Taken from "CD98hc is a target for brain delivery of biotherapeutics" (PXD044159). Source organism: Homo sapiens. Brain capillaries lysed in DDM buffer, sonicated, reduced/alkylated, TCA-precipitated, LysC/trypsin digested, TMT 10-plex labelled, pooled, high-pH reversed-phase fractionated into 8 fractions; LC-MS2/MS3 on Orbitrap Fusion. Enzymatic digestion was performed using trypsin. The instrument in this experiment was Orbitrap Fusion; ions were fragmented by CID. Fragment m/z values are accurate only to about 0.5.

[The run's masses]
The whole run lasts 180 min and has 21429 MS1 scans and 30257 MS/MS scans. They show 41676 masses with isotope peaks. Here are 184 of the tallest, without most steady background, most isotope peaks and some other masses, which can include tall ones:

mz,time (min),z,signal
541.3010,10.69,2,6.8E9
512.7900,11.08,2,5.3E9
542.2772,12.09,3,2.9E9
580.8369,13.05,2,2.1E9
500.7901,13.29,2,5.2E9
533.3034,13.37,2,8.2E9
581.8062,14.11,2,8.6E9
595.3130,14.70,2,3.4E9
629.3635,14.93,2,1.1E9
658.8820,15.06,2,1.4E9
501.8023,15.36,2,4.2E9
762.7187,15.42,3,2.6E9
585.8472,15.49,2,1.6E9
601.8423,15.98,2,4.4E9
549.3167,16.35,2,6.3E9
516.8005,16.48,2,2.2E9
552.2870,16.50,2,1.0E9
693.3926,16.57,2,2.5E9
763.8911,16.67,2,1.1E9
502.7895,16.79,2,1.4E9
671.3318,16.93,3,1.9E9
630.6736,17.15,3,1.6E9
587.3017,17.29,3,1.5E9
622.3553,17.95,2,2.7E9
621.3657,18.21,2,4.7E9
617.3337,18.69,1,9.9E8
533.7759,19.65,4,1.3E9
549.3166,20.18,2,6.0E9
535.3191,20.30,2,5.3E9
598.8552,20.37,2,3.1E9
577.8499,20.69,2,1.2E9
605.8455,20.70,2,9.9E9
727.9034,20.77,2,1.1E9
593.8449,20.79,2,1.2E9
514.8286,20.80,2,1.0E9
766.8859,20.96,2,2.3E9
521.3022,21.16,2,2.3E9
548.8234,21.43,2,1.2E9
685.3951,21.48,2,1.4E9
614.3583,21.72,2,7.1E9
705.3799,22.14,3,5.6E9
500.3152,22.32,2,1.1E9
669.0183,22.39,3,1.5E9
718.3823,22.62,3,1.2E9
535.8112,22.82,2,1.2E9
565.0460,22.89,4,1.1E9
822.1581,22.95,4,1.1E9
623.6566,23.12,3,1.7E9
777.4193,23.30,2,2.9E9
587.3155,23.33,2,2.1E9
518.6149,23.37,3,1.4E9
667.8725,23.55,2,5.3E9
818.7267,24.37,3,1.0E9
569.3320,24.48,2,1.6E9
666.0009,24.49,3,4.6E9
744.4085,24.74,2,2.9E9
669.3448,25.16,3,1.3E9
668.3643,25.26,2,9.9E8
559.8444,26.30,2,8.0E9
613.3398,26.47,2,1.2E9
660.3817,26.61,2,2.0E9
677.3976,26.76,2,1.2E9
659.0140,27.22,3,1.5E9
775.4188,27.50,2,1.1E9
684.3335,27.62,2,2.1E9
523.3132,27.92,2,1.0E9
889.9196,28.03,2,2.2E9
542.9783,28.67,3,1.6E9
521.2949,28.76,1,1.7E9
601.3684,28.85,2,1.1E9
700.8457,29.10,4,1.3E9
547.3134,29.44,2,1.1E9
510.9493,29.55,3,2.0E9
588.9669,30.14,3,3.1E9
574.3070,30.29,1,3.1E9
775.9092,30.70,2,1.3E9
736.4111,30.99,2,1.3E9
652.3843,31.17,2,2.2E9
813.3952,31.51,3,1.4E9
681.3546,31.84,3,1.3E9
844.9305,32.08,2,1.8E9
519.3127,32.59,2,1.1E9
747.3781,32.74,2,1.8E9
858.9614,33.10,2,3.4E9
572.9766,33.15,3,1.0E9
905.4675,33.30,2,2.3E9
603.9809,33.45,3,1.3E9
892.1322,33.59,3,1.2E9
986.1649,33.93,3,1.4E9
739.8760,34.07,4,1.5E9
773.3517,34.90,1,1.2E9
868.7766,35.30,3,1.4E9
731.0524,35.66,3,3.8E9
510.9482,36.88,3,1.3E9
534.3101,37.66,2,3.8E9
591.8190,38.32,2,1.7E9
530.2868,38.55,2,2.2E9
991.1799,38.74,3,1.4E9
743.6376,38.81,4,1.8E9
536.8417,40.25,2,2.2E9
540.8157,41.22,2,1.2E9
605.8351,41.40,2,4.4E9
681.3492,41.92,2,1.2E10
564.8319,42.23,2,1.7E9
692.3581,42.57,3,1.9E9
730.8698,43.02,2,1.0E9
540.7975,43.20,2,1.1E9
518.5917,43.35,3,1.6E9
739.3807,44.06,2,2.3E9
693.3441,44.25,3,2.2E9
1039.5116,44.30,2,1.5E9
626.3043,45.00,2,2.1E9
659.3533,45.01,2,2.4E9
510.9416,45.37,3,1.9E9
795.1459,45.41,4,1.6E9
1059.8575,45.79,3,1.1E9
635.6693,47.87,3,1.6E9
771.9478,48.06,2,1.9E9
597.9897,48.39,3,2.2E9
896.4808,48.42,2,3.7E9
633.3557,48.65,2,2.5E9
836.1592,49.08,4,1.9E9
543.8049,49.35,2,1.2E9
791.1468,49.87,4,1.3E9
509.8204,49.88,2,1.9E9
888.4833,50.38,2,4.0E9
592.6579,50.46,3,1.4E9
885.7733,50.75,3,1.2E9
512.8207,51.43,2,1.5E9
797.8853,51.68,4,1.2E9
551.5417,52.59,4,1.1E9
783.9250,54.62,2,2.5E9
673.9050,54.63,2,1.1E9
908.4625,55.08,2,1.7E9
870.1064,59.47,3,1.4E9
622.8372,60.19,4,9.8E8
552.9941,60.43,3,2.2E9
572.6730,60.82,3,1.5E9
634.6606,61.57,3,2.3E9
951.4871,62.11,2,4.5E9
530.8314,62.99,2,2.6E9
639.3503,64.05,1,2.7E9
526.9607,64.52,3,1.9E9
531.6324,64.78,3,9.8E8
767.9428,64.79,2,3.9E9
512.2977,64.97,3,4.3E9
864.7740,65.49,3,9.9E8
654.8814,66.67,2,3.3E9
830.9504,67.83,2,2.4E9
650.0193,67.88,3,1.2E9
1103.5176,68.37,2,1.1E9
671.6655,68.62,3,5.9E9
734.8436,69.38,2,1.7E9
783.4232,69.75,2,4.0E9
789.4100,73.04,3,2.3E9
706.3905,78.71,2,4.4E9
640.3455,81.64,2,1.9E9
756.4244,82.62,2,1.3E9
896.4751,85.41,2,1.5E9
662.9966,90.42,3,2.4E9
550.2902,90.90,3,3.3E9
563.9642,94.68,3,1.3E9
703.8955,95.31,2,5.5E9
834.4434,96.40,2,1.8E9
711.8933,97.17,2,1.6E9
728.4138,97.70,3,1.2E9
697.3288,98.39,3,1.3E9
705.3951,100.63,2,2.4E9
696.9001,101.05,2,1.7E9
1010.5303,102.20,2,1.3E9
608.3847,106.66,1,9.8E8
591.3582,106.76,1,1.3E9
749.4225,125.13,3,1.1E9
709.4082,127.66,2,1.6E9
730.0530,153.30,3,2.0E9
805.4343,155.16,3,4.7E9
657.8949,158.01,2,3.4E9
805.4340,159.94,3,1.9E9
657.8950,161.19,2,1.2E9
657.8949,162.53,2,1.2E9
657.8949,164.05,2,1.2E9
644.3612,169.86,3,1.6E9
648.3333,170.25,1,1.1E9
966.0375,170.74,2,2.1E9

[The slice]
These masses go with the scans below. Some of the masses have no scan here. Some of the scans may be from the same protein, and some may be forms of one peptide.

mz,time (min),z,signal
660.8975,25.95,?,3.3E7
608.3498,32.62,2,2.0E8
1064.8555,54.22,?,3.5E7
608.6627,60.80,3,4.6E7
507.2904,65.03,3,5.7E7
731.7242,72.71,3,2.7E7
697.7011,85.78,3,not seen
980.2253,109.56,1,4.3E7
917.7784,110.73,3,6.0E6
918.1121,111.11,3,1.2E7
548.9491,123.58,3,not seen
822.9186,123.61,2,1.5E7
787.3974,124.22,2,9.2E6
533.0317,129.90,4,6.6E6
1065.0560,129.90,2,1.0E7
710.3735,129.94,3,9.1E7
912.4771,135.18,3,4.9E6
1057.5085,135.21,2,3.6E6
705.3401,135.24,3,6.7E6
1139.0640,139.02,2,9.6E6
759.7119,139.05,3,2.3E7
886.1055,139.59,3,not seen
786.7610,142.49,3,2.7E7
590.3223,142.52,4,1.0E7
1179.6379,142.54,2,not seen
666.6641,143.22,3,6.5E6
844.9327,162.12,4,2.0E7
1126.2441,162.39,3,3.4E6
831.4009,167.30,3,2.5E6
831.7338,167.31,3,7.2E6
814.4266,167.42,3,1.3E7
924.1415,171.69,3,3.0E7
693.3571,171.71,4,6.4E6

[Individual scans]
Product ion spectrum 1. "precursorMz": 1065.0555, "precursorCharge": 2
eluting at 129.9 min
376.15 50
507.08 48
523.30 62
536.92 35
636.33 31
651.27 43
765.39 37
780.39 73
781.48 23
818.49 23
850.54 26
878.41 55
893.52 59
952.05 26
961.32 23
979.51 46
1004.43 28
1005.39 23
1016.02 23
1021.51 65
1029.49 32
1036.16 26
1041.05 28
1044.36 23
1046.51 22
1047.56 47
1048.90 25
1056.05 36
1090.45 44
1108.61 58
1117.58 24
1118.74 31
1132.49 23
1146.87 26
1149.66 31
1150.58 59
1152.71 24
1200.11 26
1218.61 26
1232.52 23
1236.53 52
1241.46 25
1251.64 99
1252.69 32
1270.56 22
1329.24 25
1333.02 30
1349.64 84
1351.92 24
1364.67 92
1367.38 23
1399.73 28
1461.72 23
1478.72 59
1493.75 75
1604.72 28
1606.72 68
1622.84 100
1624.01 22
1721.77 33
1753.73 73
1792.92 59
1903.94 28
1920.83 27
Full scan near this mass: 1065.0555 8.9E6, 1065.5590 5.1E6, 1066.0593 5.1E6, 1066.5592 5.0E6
Identified fragments: 1622.84: y11; 1251.64: y8; 1364.67: y9; 1349.64: b12; 1493.75: y10; 780.39: y4; 1753.73: b15; 1606.72: b14; 1021.51: y6; 523.30: y2; 1478.72: b13; 893.52: y5; 1792.92: y13; 1150.58: y7; 1108.61: b10; 878.41: b8; 1236.53: b11; 376.15: y1; 507.08: b5; 979.51: b9; 1090.45: b10-H2O; 651.27: y3; 765.39: b7; 1056.05: p-H2O(2+); 1721.77: y12; 1252.69: y8 M+1; 636.33: b6; 1604.72: y11-H2O; 1004.43: y6-NH3; 1903.94: y14-NH3; 1920.83: y14; 1218.61: b11-H2O; 952.05: y14-H2O(2+); 781.48: y4 M+1; 961.32: y14(2+) or b9-H2O; 1461.72: b13-NH3; 1005.39: y6-NH3 M+1; 1132.49: y7-H2O; 1624.01: y11 M+1
ID: HAQAVEELTEQLEQFK[+229.1629]
Match probability: 99%
Source protein: Myosin-11 (MYH11, P35749)

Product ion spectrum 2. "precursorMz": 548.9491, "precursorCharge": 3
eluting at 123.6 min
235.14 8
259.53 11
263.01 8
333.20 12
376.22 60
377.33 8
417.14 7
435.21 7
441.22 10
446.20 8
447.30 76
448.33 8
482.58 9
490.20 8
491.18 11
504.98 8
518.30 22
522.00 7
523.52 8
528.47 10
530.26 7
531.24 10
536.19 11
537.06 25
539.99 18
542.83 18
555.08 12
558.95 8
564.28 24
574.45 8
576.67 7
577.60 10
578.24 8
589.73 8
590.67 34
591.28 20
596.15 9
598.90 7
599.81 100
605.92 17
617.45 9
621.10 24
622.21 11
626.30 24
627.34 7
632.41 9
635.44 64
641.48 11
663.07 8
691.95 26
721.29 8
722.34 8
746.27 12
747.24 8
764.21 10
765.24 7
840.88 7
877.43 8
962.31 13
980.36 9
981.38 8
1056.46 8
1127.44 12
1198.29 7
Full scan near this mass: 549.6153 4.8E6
Identified fragments: 599.81: b11(2+); 447.30: y2; 635.44: b12(2+); 376.22: y1; 590.67: b11-H2O(2+); 691.95: y11(2+); 626.30: b12-H2O(2+); 564.28: b10(2+); 518.30: y3; 605.92: y9(2+); 746.27: b7-H2O; 333.20: y4(2+); 1127.44: b10; 641.48: y10(2+); 491.18: b9(2+); 536.19: b5; 764.21: b7; 441.22: y6(2+); 632.41: y10-H2O(2+); 980.36: b9; 263.01: b2; 448.33: y2 M+1; 235.14: a2; 377.33: y1 M+1; 747.24: b7-H2O M+1; 435.21: b4
ID: DFTATDLSEFAAK[+229.1629]
Match probability: 99%
Source protein: 3-ketoacyl-CoA thiolase, mitochondrial (ACAA2, P42765)

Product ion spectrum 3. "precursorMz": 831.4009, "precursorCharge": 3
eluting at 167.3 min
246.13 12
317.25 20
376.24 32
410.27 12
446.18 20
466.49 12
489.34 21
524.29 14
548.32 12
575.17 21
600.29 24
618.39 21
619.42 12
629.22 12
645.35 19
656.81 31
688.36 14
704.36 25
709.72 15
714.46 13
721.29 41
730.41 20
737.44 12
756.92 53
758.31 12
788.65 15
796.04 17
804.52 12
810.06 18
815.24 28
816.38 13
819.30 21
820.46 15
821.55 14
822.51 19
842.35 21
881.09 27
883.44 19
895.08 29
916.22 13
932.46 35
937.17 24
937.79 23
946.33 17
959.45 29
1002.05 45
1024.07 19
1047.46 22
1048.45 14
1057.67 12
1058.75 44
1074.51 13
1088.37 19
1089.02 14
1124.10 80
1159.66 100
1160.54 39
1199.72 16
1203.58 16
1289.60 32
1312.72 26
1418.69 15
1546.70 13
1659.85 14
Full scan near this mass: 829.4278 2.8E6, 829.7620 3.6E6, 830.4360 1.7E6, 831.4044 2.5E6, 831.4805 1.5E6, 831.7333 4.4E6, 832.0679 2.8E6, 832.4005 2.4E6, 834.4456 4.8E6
Identified fragments: 1159.66: b18(2+); 1124.10: b17(2+); 932.46: b6; 1289.60: b9; 959.45: b14(2+); 895.08: b13(2+); 815.24: y7-H2O; 704.36: y6; 1047.46: b7; 819.30: b5; 575.17: y5; 317.25: y3; 446.18: y4; 645.35: b9(2+); 1088.37: b16(2+); 1024.07: b15(2+); 946.33: y8; 1203.58: y10; 709.72: b10(2+); 1418.69: b10; 820.46: b5 M+1; 688.36: b4; 1659.85: b12; 1048.45: b7 M+1; 1546.70: b11; 1074.51: y9; 816.38: y7-H2O M+1; 714.46: y12-H2O(2+); 410.27: b5(2+); 246.13: y2
ID: [+229.1629]-MAQQMLDLEEQLEEEEAAR
Match probability: 99%
Source protein: Myosin-11 (MYH11, P35749)

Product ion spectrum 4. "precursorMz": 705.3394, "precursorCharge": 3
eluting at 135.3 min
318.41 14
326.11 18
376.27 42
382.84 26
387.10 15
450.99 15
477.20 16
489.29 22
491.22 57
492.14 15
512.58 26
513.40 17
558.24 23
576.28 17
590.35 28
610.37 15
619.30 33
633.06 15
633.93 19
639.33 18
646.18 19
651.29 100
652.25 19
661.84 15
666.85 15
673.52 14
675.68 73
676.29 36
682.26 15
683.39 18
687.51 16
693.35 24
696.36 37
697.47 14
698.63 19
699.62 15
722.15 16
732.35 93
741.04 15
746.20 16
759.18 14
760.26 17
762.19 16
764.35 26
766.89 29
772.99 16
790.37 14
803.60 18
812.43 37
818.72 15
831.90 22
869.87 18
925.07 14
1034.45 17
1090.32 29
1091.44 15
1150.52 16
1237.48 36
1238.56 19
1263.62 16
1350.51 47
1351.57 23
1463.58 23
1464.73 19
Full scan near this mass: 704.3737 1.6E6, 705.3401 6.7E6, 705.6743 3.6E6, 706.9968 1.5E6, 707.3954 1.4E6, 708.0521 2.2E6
Identified fragments: 651.29: y3; 732.35: b14(2+); 675.68: b13(2+); 491.22: y2; 1350.51: b13; 376.27: y1; 812.43: b15(2+); 1237.48: b12; 619.30: b12(2+) or b6; 1090.32: b11; 382.84: y4(2+); 764.35: y4; 1463.58: b14; 1351.57: b13 M+1; 489.29: b10(2+); 652.25: y3 M+1; 1238.56: b12 M+1; 633.93: y8(2+); 1464.73: b14 M+1; 869.87: b16(2+); 326.11: y3(2+); 1091.44: b11 M+1; 666.85: b13-H2O(2+); 492.14: y2 M+1; 610.37: b12-H2O(2+)
ID: NSGSC[+57.0215]LGGDEIFLLC[+57.0215]DK[+229.1629]
Match probability: 99%
Source protein: Transcription factor p65 (RELA, Q04206)

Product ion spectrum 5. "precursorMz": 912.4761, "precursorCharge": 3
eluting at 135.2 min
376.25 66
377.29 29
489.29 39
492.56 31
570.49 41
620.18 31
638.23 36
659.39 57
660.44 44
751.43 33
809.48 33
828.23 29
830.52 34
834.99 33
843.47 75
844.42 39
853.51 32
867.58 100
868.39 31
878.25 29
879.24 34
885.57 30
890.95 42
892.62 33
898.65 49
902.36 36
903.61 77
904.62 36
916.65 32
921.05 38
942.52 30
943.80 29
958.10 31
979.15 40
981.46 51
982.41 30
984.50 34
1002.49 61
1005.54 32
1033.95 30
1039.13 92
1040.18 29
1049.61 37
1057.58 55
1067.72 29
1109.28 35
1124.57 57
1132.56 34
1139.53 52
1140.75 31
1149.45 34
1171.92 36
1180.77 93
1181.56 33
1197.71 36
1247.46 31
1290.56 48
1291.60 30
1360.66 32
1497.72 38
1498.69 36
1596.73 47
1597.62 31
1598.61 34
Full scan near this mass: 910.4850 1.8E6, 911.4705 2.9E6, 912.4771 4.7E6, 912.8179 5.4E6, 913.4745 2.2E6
Identified fragments: 867.58: b13(2+); 1180.77: b19(2+); 1039.13: b16(2+); 903.61: y6; 376.25: y1; 1002.49: y7; 659.39: y4; 1139.53: y8; 981.46: b15(2+); 1596.73: b12; 489.29: y2; 1497.72: b11; 904.62: y6 M+1; 1498.69: b11 M+1; 1597.62: b12 M+1; 1067.72: b17(2+)
ID: [+229.1629]-IVNDDQSFYADVHVEDGLIK[+229.1629]
Match probability: 90%
Source protein: Dihydropyrimidinase-related protein 4 (DPYSL4, O14531)

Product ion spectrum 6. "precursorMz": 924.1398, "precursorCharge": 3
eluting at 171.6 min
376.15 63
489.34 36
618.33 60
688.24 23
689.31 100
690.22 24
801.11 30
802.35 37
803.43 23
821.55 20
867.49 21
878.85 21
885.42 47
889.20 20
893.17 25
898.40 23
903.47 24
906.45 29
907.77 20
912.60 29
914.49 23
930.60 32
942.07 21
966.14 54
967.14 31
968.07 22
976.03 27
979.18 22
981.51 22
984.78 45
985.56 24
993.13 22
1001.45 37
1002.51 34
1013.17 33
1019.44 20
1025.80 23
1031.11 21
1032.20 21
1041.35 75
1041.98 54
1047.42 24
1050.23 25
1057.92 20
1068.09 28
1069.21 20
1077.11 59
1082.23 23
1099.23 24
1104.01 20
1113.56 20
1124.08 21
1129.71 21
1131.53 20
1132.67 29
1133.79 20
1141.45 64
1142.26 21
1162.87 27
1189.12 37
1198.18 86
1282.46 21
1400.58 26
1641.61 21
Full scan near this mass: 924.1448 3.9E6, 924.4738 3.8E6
Identified fragments: 689.31: y4; 1198.18: b22(2+); 1041.35: b19(2+); 1141.45: b21(2+); 376.15: y1; 618.33: y3; 1077.11: b20(2+); 885.42: b16(2+); 984.78: b18(2+); 1001.45: y7; 802.35: y5; 1189.12: b22-H2O(2+); 489.34: y2; 930.60: y6; 1132.67: b21-H2O(2+); 1068.09: b20-H2O(2+); 976.03: b18-H2O(2+); 690.22: y4 M+1; 803.43: y5 M+1; 688.24: b7; 1641.61: b15; 1129.71: y8; 821.55: b15(2+)
ID: LEGDASDFHEQIADLQAQIAELK[+229.1629]
Match probability: 99%
Source protein: Myosin-11 (MYH11, P35749)

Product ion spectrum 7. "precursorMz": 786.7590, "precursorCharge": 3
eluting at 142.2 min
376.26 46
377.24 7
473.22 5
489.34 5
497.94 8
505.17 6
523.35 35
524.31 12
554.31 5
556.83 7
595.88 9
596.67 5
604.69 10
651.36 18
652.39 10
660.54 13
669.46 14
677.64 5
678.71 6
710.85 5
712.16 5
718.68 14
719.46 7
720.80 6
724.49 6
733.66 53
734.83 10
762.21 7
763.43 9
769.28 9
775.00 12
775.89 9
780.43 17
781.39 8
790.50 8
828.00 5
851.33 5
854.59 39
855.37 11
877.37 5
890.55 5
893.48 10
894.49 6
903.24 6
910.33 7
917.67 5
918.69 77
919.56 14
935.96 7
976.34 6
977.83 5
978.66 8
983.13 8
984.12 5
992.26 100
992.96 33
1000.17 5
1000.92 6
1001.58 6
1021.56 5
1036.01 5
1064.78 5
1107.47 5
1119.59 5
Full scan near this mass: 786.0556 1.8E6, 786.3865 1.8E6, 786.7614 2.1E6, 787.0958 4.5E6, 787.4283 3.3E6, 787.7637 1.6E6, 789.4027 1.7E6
Compared with scan 1, the neutral mass is about 229.16 Da heavier. The peaks in common include scan 1's y1, y2, y3, y4, y5 and y6.
Identified fragments: 992.26: b15(2+); 918.69: b14(2+); 733.66: b11(2+); 376.26: y1; 854.59: b13(2+); 523.35: y2; 651.36: y3; 780.43: y4; 669.46: b10(2+); 660.54: b10-H2O(2+); 524.31: y2 M+1; 893.48: y5; 604.69: b9(2+); 652.39: y3 M+1; 595.88: b9-H2O(2+); 763.43: y4-NH3; 497.94: b7(2+); 983.13: b15-H2O(2+); 781.39: y4 M+1; 377.24: y1 M+1; 894.49: y5 M+1; 554.31: b8(2+); 1021.56: y6
ID: [+229.1629]-HAQAVEELTEQLEQFK[+229.1629]
Match probability: 99%
Source protein: Myosin-11 (MYH11, P35749)

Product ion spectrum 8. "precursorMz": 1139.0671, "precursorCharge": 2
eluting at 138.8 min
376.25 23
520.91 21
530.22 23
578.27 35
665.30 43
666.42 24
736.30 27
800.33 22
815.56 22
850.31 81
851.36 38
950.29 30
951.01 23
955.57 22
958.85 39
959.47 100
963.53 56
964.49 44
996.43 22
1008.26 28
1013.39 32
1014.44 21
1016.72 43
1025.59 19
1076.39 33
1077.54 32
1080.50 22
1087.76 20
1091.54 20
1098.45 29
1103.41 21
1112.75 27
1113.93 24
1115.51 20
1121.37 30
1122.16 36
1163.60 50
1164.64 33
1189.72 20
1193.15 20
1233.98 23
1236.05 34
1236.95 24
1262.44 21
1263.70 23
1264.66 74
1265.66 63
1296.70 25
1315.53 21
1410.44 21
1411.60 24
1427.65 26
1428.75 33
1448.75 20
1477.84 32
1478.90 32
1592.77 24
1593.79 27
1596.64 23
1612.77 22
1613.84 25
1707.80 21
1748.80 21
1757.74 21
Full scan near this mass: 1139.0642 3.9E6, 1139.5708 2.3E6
Identified fragments: 959.47: y16(2+); 850.31: y6; 1264.66: y10; 1265.66: y10 M+1; 963.53: y7; 1163.60: y9; 964.49: y7 M+1; 1016.72: y17(2+); 665.30: y4; 851.36: y6 M+1; 578.27: y3; 1076.39: y8; 1164.64: y9 M+1; 1477.84: y12; 1478.90: y12 M+1; 1013.39: b9; 1593.79: y13 M+1; 736.30: y5; 1427.65: b13; 1613.84: b15 M+1; 666.42: y4 M+1; 1592.77: y13; 376.25: y1; 996.43: b9-NH3; 800.33: b7; 1612.77: b15; 1014.44: b9 M+1
ID: NMDPLNDNVTSLLNASSDK[+229.1629]
Match probability: 99%
Source protein: Myosin-11 (MYH11, P35749)

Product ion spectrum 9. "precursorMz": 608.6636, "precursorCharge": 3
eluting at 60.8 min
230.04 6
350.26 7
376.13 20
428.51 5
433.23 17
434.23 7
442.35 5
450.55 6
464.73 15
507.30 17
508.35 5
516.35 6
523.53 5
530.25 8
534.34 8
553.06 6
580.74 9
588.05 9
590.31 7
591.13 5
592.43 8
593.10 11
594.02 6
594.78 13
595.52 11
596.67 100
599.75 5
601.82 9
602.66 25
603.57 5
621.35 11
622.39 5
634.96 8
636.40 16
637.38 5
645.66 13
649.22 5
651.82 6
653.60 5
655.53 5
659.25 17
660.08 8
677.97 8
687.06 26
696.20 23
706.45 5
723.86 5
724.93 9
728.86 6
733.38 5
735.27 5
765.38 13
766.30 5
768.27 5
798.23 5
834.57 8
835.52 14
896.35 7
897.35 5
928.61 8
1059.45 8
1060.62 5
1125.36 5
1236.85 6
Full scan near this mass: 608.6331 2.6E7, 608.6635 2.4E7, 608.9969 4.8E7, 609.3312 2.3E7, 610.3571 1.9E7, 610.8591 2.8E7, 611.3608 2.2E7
Identified fragments: 602.66: p-H2O(3+); 376.13: y1; 507.30: y2; 659.25: b9(2+); 636.40: y3; 464.73: b6(2+); 765.38: y4; 594.78: b8(2+); 724.93: b10(2+); 530.25: b7(2+); 928.61: b6; 1059.45: b7; 350.26: b4(2+); 896.35: y5; 637.38: y3 M+1; 508.35: y2 M+1; 766.30: y4 M+1; 1060.62: b7 M+1
ID: [+229.1629]-RALETQMEEMK[+229.1629]
Match probability: 99%
Source protein: Myosin-11 (MYH11, P35749)

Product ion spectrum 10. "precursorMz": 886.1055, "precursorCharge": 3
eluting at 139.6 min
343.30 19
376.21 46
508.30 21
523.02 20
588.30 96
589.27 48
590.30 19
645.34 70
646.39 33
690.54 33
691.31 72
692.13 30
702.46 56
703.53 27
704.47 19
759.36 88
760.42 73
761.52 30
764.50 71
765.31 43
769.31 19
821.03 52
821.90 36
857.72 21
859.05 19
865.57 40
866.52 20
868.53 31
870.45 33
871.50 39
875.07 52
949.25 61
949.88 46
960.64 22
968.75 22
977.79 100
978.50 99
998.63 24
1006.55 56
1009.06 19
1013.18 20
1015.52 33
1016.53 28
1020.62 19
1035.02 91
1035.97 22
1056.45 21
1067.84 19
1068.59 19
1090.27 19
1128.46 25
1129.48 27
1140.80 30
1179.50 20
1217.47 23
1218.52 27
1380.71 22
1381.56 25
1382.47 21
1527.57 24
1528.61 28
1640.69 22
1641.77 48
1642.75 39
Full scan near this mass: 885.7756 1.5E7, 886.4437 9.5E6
Identified fragments: 977.79: b14(2+); 588.30: y3; 1035.02: b16(2+); 759.36: y6; 691.31: b9(2+); 645.34: y4; 949.25: b13(2+); 702.46: y5; 1006.55: b15(2+); 589.27: y3 M+1; 1641.77: b11; 376.21: y1; 1642.75: b11 M+1; 1015.52: y8; 646.39: y4 M+1; 870.45: y7-NH3; 1140.80: b18(2+); 1528.61: b10; 1218.52: b8; 703.53: y5 M+1; 1381.56: b9; 1128.46: y9; 508.30: y8(2+); 1382.47: b9 M+1; 343.30: b1
ID: [+229.1629]-IDC[+57.0215]DN[+0.9840]LEQYFIQQGGGPDK[+229.1629]
Match probability: 40%
Could also be: [+229.1629]-IDC[+57.0215]DNLEQ[+0.9840]YFIQQGGGPDK[+229.1629], 40%
Source protein: ATP-dependent RNA helicase DDX1 (DDX1, Q92499)

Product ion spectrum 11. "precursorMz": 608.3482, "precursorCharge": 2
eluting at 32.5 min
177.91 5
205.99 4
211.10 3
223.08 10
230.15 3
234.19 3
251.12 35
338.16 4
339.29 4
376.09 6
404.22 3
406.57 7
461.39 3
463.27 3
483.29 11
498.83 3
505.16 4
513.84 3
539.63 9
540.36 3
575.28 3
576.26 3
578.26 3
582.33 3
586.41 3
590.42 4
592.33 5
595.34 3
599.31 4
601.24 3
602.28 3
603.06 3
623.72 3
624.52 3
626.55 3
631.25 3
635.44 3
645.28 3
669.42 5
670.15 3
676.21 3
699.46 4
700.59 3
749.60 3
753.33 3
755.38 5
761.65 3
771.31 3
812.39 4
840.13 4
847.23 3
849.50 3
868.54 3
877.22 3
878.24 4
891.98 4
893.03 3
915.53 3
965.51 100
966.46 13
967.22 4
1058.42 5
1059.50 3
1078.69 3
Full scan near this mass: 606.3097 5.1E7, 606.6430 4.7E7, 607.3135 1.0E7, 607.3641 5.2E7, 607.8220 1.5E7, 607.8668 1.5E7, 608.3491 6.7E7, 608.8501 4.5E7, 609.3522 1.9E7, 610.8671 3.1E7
Identified fragments: 965.51: y6; 251.12: b2; 966.46: y6 M+1; 483.29: y6(2+); 223.08: a2; 539.63: y7(2+); 755.38: y4; 592.33: y3; 812.39: a7; 461.39: b4; 575.28: y3-NH3; 868.54: y5; 1078.69: y7
ID: HLPIYSEK[+229.1629]
Match probability: 99%
Source protein: Myosin-11 (MYH11, P35749)

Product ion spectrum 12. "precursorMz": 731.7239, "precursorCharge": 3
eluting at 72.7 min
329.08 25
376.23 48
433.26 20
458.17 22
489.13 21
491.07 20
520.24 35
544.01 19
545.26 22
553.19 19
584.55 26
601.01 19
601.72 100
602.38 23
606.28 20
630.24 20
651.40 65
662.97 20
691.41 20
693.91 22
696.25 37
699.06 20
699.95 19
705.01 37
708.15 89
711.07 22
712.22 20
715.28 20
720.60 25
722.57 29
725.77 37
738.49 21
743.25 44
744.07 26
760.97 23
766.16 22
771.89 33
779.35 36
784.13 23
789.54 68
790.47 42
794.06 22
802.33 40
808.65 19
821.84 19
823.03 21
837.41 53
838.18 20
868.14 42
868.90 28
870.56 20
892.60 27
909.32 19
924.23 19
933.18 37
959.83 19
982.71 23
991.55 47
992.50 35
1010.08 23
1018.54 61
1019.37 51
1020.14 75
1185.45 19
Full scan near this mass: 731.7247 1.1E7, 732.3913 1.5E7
Identified fragments: 601.72: b8(2+); 708.15: b10(2+) or y5; 651.40: y4 or b9(2+); 837.41: b13(2+); 376.23: y1; 991.55: y8; 743.25: b11(2+); 868.14: y14(2+); 802.33: b5; 933.18: y15(2+); 725.77: p-H2O(3+); 696.25: y11(2+); 779.35: y6; 520.24: y3; 992.50: y8 M+1; 771.89: b12(2+); 892.60: y7; 329.08: b1; 760.97: y12(2+); 458.17: b2; 545.26: b3; 433.26: y2; 909.32: b15(2+)
ID: [+229.1629]-VESQEREDVLAGMSGK[+229.1629]
Match probability: 99%
Source protein: DNA topoisomerase 2-beta (TOP2B, Q02880)

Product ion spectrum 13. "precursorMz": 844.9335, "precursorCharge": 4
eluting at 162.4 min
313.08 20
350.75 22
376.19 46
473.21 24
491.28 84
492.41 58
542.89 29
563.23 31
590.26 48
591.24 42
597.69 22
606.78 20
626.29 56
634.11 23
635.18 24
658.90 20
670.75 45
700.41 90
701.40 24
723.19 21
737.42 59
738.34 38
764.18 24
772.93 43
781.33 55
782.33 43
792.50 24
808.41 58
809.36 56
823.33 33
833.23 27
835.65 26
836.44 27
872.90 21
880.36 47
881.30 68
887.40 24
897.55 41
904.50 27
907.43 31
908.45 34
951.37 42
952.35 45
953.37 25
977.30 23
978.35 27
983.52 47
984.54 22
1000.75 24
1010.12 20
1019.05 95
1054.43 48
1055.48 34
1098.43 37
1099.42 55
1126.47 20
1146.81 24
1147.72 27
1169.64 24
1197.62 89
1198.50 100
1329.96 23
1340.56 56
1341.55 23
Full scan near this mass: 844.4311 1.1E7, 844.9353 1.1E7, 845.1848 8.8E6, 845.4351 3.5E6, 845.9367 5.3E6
Identified fragments: 1019.05: y18(2+); 700.41: y4; 1197.62: y9; 1340.56: b10; 1054.43: y19(2+); 983.52: y7; 376.19: y1; 897.55: b15(2+); 542.89: y8(2+); 978.35: b6; 635.18: b9(2+) or y10(2+); 792.50: y13(2+); 473.21: y2-NH3; 701.40: y4 M+1; 1146.81: b20(2+); 1341.55: b10 M+1; 984.54: y7 M+1; 350.75: y4(2+); 606.78: b8(2+); 1010.12: y18-H2O(2+); 1126.47: y21(2+)
ID: [+229.1629]-VEFDEEFSGAPVEGAGEEALTPSVPINK[+229.1629]
Match probability: 90%
Source protein: DNA topoisomerase 2-beta (TOP2B, Q02880)

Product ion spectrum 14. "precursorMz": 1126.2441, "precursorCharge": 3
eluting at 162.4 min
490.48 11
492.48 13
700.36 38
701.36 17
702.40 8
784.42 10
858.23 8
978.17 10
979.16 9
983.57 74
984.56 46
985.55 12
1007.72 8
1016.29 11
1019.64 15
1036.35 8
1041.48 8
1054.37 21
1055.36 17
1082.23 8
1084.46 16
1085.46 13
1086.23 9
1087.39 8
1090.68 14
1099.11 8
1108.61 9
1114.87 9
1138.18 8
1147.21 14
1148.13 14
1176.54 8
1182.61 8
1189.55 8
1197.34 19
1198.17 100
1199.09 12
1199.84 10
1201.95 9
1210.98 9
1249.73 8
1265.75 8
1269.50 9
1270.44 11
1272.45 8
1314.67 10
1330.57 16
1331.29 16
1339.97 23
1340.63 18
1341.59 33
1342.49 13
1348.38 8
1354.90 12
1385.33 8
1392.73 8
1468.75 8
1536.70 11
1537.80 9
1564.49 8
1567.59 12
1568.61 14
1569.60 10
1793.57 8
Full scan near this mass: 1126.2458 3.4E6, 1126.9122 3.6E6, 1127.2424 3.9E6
The same neutral mass as scan 13, in a different charge state and at about the same time. Shared peaks include scan 13's b10, b20(2+), y4, y7 and y19(2+).
Identified fragments: 983.57: y7; 984.56: y7 M+1; 700.36: y4; 1054.37: y19(2+); 1340.63: b10; 701.36: y4 M+1; 1084.46: y8; 1090.68: b19(2+); 1147.21: b20(2+); 492.48: y7(2+); 1085.46: y8 M+1; 1536.70: b12; 490.48: y2; 1269.50: b9; 1537.80: b12 M+1; 1138.18: b20-H2O(2+); 1793.57: b15
ID: [+229.1629]-VEFDEEFSGAPVEGAGEEALTPSVPINK[+229.1629]
Match probability: 90%
Source protein: DNA topoisomerase 2-beta (TOP2B, Q02880)

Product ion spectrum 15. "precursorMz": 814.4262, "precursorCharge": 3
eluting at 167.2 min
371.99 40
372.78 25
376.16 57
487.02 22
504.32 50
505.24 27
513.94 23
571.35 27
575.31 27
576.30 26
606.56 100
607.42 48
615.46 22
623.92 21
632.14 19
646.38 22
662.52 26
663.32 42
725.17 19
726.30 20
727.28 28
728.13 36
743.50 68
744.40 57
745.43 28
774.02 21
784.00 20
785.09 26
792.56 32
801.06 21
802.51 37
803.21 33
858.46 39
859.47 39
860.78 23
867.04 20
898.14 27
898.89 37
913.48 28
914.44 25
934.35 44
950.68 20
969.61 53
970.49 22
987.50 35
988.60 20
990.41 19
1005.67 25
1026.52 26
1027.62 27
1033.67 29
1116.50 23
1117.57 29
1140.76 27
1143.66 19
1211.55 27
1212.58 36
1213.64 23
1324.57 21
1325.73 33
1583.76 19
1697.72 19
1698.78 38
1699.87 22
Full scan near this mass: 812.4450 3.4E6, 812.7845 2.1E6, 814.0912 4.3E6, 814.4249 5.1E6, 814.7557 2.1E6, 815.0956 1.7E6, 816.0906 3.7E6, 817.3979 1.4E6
Identified fragments: 606.56: b8(2+) or y9-H2O(2+); 743.50: y5; 376.16: y1; 969.61: b15(2+); 504.32: y2; 934.35: b14(2+); 663.32: b9(2+); 858.46: y6; 1698.78: b12; 898.89: b13(2+); 1212.58: b8; 728.13: b10(2+); 987.50: y7; 1325.73: b9; 792.56: b11(2+); 1033.67: b16(2+); 913.48: b5; 575.31: y3; 571.35: b7(2+); 1026.52: b6; 1116.50: y8; 1213.64: b8 M+1; 513.94: b6(2+); 646.38: y4; 615.46: y9(2+); 1699.87: b12 M+1; 988.60: y7 M+1; 1583.76: b11
ID: [+229.1629]-YYDEIIN[+0.9840]ALEEDPAAQK[+229.1629]
Match probability: 70%
Source protein: Plexin-B2 (PLXNB2, O15031), if the peptide is right

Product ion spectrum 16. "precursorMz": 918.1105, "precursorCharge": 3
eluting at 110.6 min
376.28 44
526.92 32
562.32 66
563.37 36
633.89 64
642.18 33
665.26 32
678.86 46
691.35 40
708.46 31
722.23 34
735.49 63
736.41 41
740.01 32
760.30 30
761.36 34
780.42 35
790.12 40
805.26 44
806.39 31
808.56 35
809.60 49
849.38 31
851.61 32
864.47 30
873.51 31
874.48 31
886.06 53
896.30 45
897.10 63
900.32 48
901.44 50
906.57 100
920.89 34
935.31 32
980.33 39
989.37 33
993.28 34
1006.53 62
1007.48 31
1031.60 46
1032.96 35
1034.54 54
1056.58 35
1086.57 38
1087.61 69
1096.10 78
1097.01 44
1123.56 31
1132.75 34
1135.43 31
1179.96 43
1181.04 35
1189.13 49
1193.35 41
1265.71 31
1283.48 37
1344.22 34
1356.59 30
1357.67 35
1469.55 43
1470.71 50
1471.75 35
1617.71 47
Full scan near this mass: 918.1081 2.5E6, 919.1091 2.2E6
Identified fragments: 1096.10: b17(2+); 562.32: y3; 735.49: b11(2+); 1189.13: b19(2+); 678.86: b10(2+); 1031.60: b16(2+); 376.28: y1; 1469.55: b11; 691.35: y4; 1283.48: y9; 780.42: y11(2+); 873.51: b13(2+); 1356.59: b10; 760.30: b5
ID: [+229.1629]-SESNLSSVC[+57.0215]YIFESNN[+0.9840]EGEK[+229.1629]
Match probability: 40%
Could also be: [+229.1629]-SESN[+0.9840]LSSVC[+57.0215]YIFESNNEGEK[+229.1629], 20%; [+229.1629]-SESNLSSVC[+57.0215]YIFESN[+0.9840]NEGEK[+229.1629], 20%
Source protein: DCC-interacting protein 13-alpha (APPL1, Q9UKG1)

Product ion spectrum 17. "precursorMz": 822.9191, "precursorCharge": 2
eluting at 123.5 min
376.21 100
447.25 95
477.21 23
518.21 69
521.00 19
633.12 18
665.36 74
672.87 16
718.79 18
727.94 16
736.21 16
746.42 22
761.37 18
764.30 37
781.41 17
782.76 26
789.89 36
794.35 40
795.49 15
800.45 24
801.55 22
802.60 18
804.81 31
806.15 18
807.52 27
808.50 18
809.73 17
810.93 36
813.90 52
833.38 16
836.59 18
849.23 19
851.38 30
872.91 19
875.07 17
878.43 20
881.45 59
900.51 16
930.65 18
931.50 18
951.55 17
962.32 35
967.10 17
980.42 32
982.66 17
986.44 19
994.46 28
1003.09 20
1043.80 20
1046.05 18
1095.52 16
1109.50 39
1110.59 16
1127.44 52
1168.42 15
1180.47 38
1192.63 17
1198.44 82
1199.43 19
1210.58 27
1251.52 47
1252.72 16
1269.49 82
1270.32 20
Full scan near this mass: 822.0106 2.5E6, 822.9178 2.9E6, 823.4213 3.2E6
Same neutral mass as scan 2, at another charge and at about the same time. Shared peaks include that scan's b7, b9, b10, y1 and y2.
Identified fragments: 376.21: y1; 447.25: y2; 1269.49: b12; 1198.44: b11; 665.36: y4; 518.21: y3 or b5-H2O; 881.45: y6; 1127.44: b10; 813.90: p-H2O(2+); 1251.52: b12-H2O; 794.35: y5; 1109.50: y8; 1180.47: b11-H2O; 764.30: b7; 962.32: b9-H2O; 980.42: b9; 851.38: b8; 994.46: y7; 1210.58: y9; 1270.32: b12 M+1; 1199.43: b11 M+1; 633.12: b6-H2O; 833.38: b8-H2O; 1110.59: y8 M+1; 795.49: y5 M+1
ID: DFTATDLSEFAAK[+229.1629]
Match probability: 99%
Source protein: 3-ketoacyl-CoA thiolase, mitochondrial (ACAA2, P42765)

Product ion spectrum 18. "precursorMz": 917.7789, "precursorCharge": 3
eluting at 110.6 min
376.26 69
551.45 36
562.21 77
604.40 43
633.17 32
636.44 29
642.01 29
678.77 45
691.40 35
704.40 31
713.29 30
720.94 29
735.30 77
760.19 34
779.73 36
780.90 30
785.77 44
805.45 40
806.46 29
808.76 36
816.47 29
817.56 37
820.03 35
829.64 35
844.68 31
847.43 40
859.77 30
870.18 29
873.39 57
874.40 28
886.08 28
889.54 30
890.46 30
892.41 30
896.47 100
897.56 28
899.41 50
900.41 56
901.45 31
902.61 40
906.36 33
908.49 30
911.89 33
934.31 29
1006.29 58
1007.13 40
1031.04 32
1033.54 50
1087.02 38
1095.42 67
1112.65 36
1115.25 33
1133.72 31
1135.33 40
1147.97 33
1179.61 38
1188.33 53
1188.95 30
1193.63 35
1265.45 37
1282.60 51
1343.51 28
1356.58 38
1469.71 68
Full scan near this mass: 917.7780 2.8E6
Identified fragments: 562.21: y3; 735.30: b11(2+); 376.26: y1; 1469.71: b11; 1095.42: b17(2+); 873.39: b13(2+); 1282.60: y9; 1033.54: b8; 678.77: b10(2+); 847.43: b6; 805.45: y5; 1356.58: b10; 808.76: b12(2+); 779.73: y11(2+); 691.40: y4; 1193.63: b9; 911.89: p-H2O(3+); 1031.04: b16(2+); 1188.95: b19(2+); 859.77: y12(2+); 642.01: y9(2+); 934.31: b7
ID: [+229.1629]-SESNLSSVC[+57.0215]YIFESNNEGEK[+229.1629]
Match probability: 99%
Source protein: DCC-interacting protein 13-alpha (APPL1, Q9UKG1)

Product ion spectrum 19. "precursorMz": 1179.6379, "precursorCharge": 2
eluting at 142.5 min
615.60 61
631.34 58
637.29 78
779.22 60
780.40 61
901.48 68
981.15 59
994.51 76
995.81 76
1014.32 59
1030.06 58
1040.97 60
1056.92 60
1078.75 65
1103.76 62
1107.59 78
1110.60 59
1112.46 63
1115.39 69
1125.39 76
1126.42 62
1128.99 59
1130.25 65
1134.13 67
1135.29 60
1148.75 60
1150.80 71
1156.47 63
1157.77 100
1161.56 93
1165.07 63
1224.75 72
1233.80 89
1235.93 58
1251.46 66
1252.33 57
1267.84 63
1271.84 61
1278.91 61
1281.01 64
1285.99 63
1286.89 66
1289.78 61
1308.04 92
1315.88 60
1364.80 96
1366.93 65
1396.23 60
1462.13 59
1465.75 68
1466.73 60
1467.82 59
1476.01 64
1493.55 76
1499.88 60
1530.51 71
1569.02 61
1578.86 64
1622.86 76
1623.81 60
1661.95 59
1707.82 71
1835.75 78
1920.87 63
Compared with scan 1, this peptide measures about 229.16 Da heavier. Shared peaks include scan 1's y4, y9, y11 and y14. Moved by the same mass: scan 1's b7 to 994.51, b8 to 1107.59, b11 to 1465.75, b12 to 1578.86, b13 to 1707.82.
Identified fragments: 1364.80: y9; 1107.59: b8; 637.29: b4; 994.51: b7; 1622.86: y11; 1707.82: b13; 1465.75: b11; 1578.86: b12; 1920.87: y14; 780.40: y4; 1623.81: y11 M+1; 1466.73: b11 M+1
ID: [+229.1629]-HAQAVEELTEQLEQFK[+229.1629]
Match probability: 99%
Source protein: Myosin-11 (MYH11, P35749)

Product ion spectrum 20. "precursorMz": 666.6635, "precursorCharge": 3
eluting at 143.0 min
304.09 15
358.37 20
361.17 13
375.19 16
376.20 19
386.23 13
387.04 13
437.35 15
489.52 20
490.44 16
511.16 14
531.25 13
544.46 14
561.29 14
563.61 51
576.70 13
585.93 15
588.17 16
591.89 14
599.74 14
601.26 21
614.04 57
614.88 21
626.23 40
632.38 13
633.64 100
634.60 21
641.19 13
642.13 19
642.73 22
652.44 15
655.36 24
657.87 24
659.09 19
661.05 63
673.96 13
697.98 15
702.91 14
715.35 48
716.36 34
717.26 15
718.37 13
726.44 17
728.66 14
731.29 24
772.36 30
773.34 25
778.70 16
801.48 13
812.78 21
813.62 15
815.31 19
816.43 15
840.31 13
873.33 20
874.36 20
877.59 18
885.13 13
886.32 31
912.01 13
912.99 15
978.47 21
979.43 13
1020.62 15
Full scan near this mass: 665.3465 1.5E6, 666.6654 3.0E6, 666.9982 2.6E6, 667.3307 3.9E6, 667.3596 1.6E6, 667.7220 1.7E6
Identified fragments: 614.04: b8(2+); 563.61: b7(2+); 715.35: y6; 772.36: y7; 601.26: y5-NH3; 978.47: b6; 873.33: y8; 375.19: y3; 437.35: y8(2+); 561.29: y4; 979.43: b6 M+1
ID: [+229.1629]-EDIEVYFTGPGWEAR
Match probability: 99%
Source protein: Transcription factor p65 (RELA, Q04206)

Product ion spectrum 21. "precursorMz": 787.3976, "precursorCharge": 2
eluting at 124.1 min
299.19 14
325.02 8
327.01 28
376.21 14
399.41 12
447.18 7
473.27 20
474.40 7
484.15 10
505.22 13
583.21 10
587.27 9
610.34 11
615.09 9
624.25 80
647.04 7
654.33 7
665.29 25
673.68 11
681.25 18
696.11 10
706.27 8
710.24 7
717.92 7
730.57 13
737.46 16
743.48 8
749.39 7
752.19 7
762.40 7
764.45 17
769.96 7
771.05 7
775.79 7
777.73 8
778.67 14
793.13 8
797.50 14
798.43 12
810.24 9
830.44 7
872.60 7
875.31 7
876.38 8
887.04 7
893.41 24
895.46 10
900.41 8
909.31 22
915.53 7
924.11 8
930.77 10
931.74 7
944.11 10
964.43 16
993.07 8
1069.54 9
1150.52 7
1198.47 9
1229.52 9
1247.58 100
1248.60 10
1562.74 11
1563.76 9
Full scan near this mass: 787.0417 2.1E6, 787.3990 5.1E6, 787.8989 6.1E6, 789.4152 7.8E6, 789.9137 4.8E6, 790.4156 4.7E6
Identified fragments: 1247.58: y8; 624.25: y8(2+); 327.01: b3; 665.29: y3; 893.41: y5; 909.31: b8; 681.25: b6; 764.45: y4; 964.43: y6; 299.19: a3; 376.21: y1; 778.67: p-H2O(2+); 505.22: y2; 610.34: b5; 1248.60: y8 M+1; 1198.47: b10; 1229.52: y8-H2O; 810.24: b7; 1069.54: b9; 876.38: y5-NH3; 875.31: y5-H2O; 1150.52: y7; 447.18: y5(2+)
ID: [+42.0106]-ANVPWAEVC[+57.0215]EK[+229.1629]
Match probability: 99%
Source protein: KIF-binding protein (KIFBP, Q96EK5)

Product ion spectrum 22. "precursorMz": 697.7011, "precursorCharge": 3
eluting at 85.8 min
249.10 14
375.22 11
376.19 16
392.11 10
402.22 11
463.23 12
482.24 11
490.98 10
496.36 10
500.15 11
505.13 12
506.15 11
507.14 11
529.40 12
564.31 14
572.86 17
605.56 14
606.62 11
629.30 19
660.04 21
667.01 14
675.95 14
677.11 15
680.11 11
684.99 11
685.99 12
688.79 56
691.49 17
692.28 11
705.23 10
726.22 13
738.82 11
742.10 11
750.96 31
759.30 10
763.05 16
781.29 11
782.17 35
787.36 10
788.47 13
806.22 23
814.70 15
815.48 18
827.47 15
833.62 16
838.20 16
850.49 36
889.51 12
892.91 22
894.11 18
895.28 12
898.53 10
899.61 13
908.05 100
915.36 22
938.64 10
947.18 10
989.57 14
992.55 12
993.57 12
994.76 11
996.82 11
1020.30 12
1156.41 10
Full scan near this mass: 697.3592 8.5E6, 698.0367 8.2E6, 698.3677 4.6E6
Identified fragments: 908.05: y15(2+); 850.49: y14(2+); 750.96: y12(2+); 915.36: y6; 629.30: y10(2+); 572.86: y9(2+); 376.19: y1; 989.57: y16(2+); 564.31: y3; 249.10: a2; 463.23: y2 or b4; 529.40: y8(2+); 705.23: b6; 392.11: b3
ID: IYDAQNELSAATHLTSK[+229.1629]
Match probability: 99%
Source protein: DCC-interacting protein 13-alpha (APPL1, Q9UKG1)

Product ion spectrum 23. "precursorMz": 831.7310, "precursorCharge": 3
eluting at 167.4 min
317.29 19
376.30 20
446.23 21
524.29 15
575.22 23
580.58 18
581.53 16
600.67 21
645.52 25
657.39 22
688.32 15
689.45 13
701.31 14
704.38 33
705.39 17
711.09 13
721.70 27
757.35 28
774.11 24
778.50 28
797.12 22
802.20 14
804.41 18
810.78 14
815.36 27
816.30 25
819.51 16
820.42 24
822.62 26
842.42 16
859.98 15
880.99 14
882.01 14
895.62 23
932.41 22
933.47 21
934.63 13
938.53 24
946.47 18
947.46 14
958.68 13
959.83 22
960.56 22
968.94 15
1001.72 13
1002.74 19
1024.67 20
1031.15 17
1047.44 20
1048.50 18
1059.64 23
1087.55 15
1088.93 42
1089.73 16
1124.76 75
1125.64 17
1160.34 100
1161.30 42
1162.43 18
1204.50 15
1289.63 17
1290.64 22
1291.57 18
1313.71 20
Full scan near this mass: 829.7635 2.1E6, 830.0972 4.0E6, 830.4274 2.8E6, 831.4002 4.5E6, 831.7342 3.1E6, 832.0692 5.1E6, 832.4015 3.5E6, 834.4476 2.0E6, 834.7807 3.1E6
Against scan 3, the neutral mass is about 0.99 Da heavier. Shared peaks include that scan's b9, b9(2+), b14(2+), y3, y4, y5, y6 and y8.
Identified fragments: 1160.34: b18(2+); 1124.76: b17(2+); 1088.93: b16(2+); 704.38: y6; 645.52: b9(2+); 575.22: y5; 895.62: b13(2+); 932.41: b6; 959.83: b14(2+); 446.23: y4; 1047.44: b7; 1024.67: b15(2+); 317.29: y3; 946.47: y8; 705.39: y6 M+1; 1289.63: b9; 688.32: b4; 1204.50: y10
ID: [+229.1629]-MAQQMLDLEEQ[+0.9840]LEEEEAAR
Match probability: 75%
Could also be: [+229.1629]-MAQQ[+0.9840]MLDLEEQLEEEEAAR, 5%; [+229.1629]-MAQ[+0.9840]QMLDLEEQLEEEEAAR, 5%
Source protein: Myosin-11 (MYH11, P35749)

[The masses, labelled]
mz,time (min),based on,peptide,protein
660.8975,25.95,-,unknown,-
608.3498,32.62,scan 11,HLPIYSEK[+229.1629],MYH11
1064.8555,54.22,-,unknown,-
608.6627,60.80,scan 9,[+229.1629]-RALETQMEEMK[+229.1629],MYH11
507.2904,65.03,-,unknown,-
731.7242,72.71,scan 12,[+229.1629]-VESQEREDVLAGMSGK[+229.1629],TOP2B
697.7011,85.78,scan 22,IYDAQNELSAATHLTSK[+229.1629],APPL1
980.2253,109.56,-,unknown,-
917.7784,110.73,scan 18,[+229.1629]-SESNLSSVC[+57.0215]YIFESNNEGEK[+229.1629],APPL1
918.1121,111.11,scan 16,[+229.1629]-SESNLSSVC[+57.0215]YIFESNN[+0.9840]EGEK[+229.1629] (site uncertain),APPL1
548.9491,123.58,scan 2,DFTATDLSEFAAK[+229.1629],ACAA2
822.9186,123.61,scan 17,DFTATDLSEFAAK[+229.1629],ACAA2
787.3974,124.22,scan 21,[+42.0106]-ANVPWAEVC[+57.0215]EK[+229.1629],KIFBP
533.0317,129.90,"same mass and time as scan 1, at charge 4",HAQAVEELTEQLEQFK[+229.1629],MYH11
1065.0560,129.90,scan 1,HAQAVEELTEQLEQFK[+229.1629],MYH11
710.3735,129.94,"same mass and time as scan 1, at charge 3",HAQAVEELTEQLEQFK[+229.1629],MYH11
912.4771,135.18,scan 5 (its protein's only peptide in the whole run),[+229.1629]-IVNDDQSFYADVHVEDGLIK[+229.1629],DPYSL4 (rests on one peptide)
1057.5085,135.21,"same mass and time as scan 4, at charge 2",NSGSC[+57.0215]LGGDEIFLLC[+57.0215]DK[+229.1629],RELA
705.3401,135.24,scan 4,NSGSC[+57.0215]LGGDEIFLLC[+57.0215]DK[+229.1629],RELA
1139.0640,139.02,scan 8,NMDPLNDNVTSLLNASSDK[+229.1629],MYH11
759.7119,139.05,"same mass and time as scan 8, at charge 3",NMDPLNDNVTSLLNASSDK[+229.1629],MYH11
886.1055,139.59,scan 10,[+229.1629]-IDC[+57.0215]DN[+0.9840]LEQYFIQQGGGPDK[+229.1629] (site uncertain),DDX1
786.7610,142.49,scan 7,[+229.1629]-HAQAVEELTEQLEQFK[+229.1629],MYH11
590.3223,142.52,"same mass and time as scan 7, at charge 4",[+229.1629]-HAQAVEELTEQLEQFK[+229.1629],MYH11
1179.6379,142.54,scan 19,[+229.1629]-HAQAVEELTEQLEQFK[+229.1629],MYH11
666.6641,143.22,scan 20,[+229.1629]-EDIEVYFTGPGWEAR,RELA
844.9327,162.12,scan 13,[+229.1629]-VEFDEEFSGAPVEGAGEEALTPSVPINK[+229.1629],TOP2B
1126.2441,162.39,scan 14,[+229.1629]-VEFDEEFSGAPVEGAGEEALTPSVPINK[+229.1629],TOP2B
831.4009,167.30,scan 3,[+229.1629]-MAQQMLDLEEQLEEEEAAR,MYH11
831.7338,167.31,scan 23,[+229.1629]-MAQQMLDLEEQ[+0.9840]LEEEEAAR (site uncertain),MYH11
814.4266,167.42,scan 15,[+229.1629]-YYDEIIN[+0.9840]ALEEDPAAQK[+229.1629] (uncertain),"PLXNB2, if the peptide is right"
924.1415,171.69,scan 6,LEGDASDFHEQIADLQAQIAELK[+229.1629],MYH11
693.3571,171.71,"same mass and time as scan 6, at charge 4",LEGDASDFHEQIADLQAQIAELK[+229.1629],MYH11

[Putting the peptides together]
- Scans 1, 3, 6, 7, 8, 9, 11, 19 and 23: 6 peptides of Myosin-11 (MYH11, P35749). These scans cover residues 130-137, 595-613, 948-966, 1060-1082, 1201-1216 and 1535-1545 of its 1972 residues.
- Scans 4 and 20: 2 peptides of Transcription factor p65 (RELA, Q04206). These scans cover residues 202-218 and 222-236 of its 551 residues.
- Scans 12, 13 and 14: 2 peptides of DNA topoisomerase 2-beta (TOP2B, Q02880). These scans cover residues 1199-1214 and 1272-1299 of its 1626 residues.
- Scans 16, 18 and 22: 2 peptides of DCC-interacting protein 13-alpha (APPL1, Q9UKG1). These scans cover residues 47-63 and 595-614 of its 709 residues.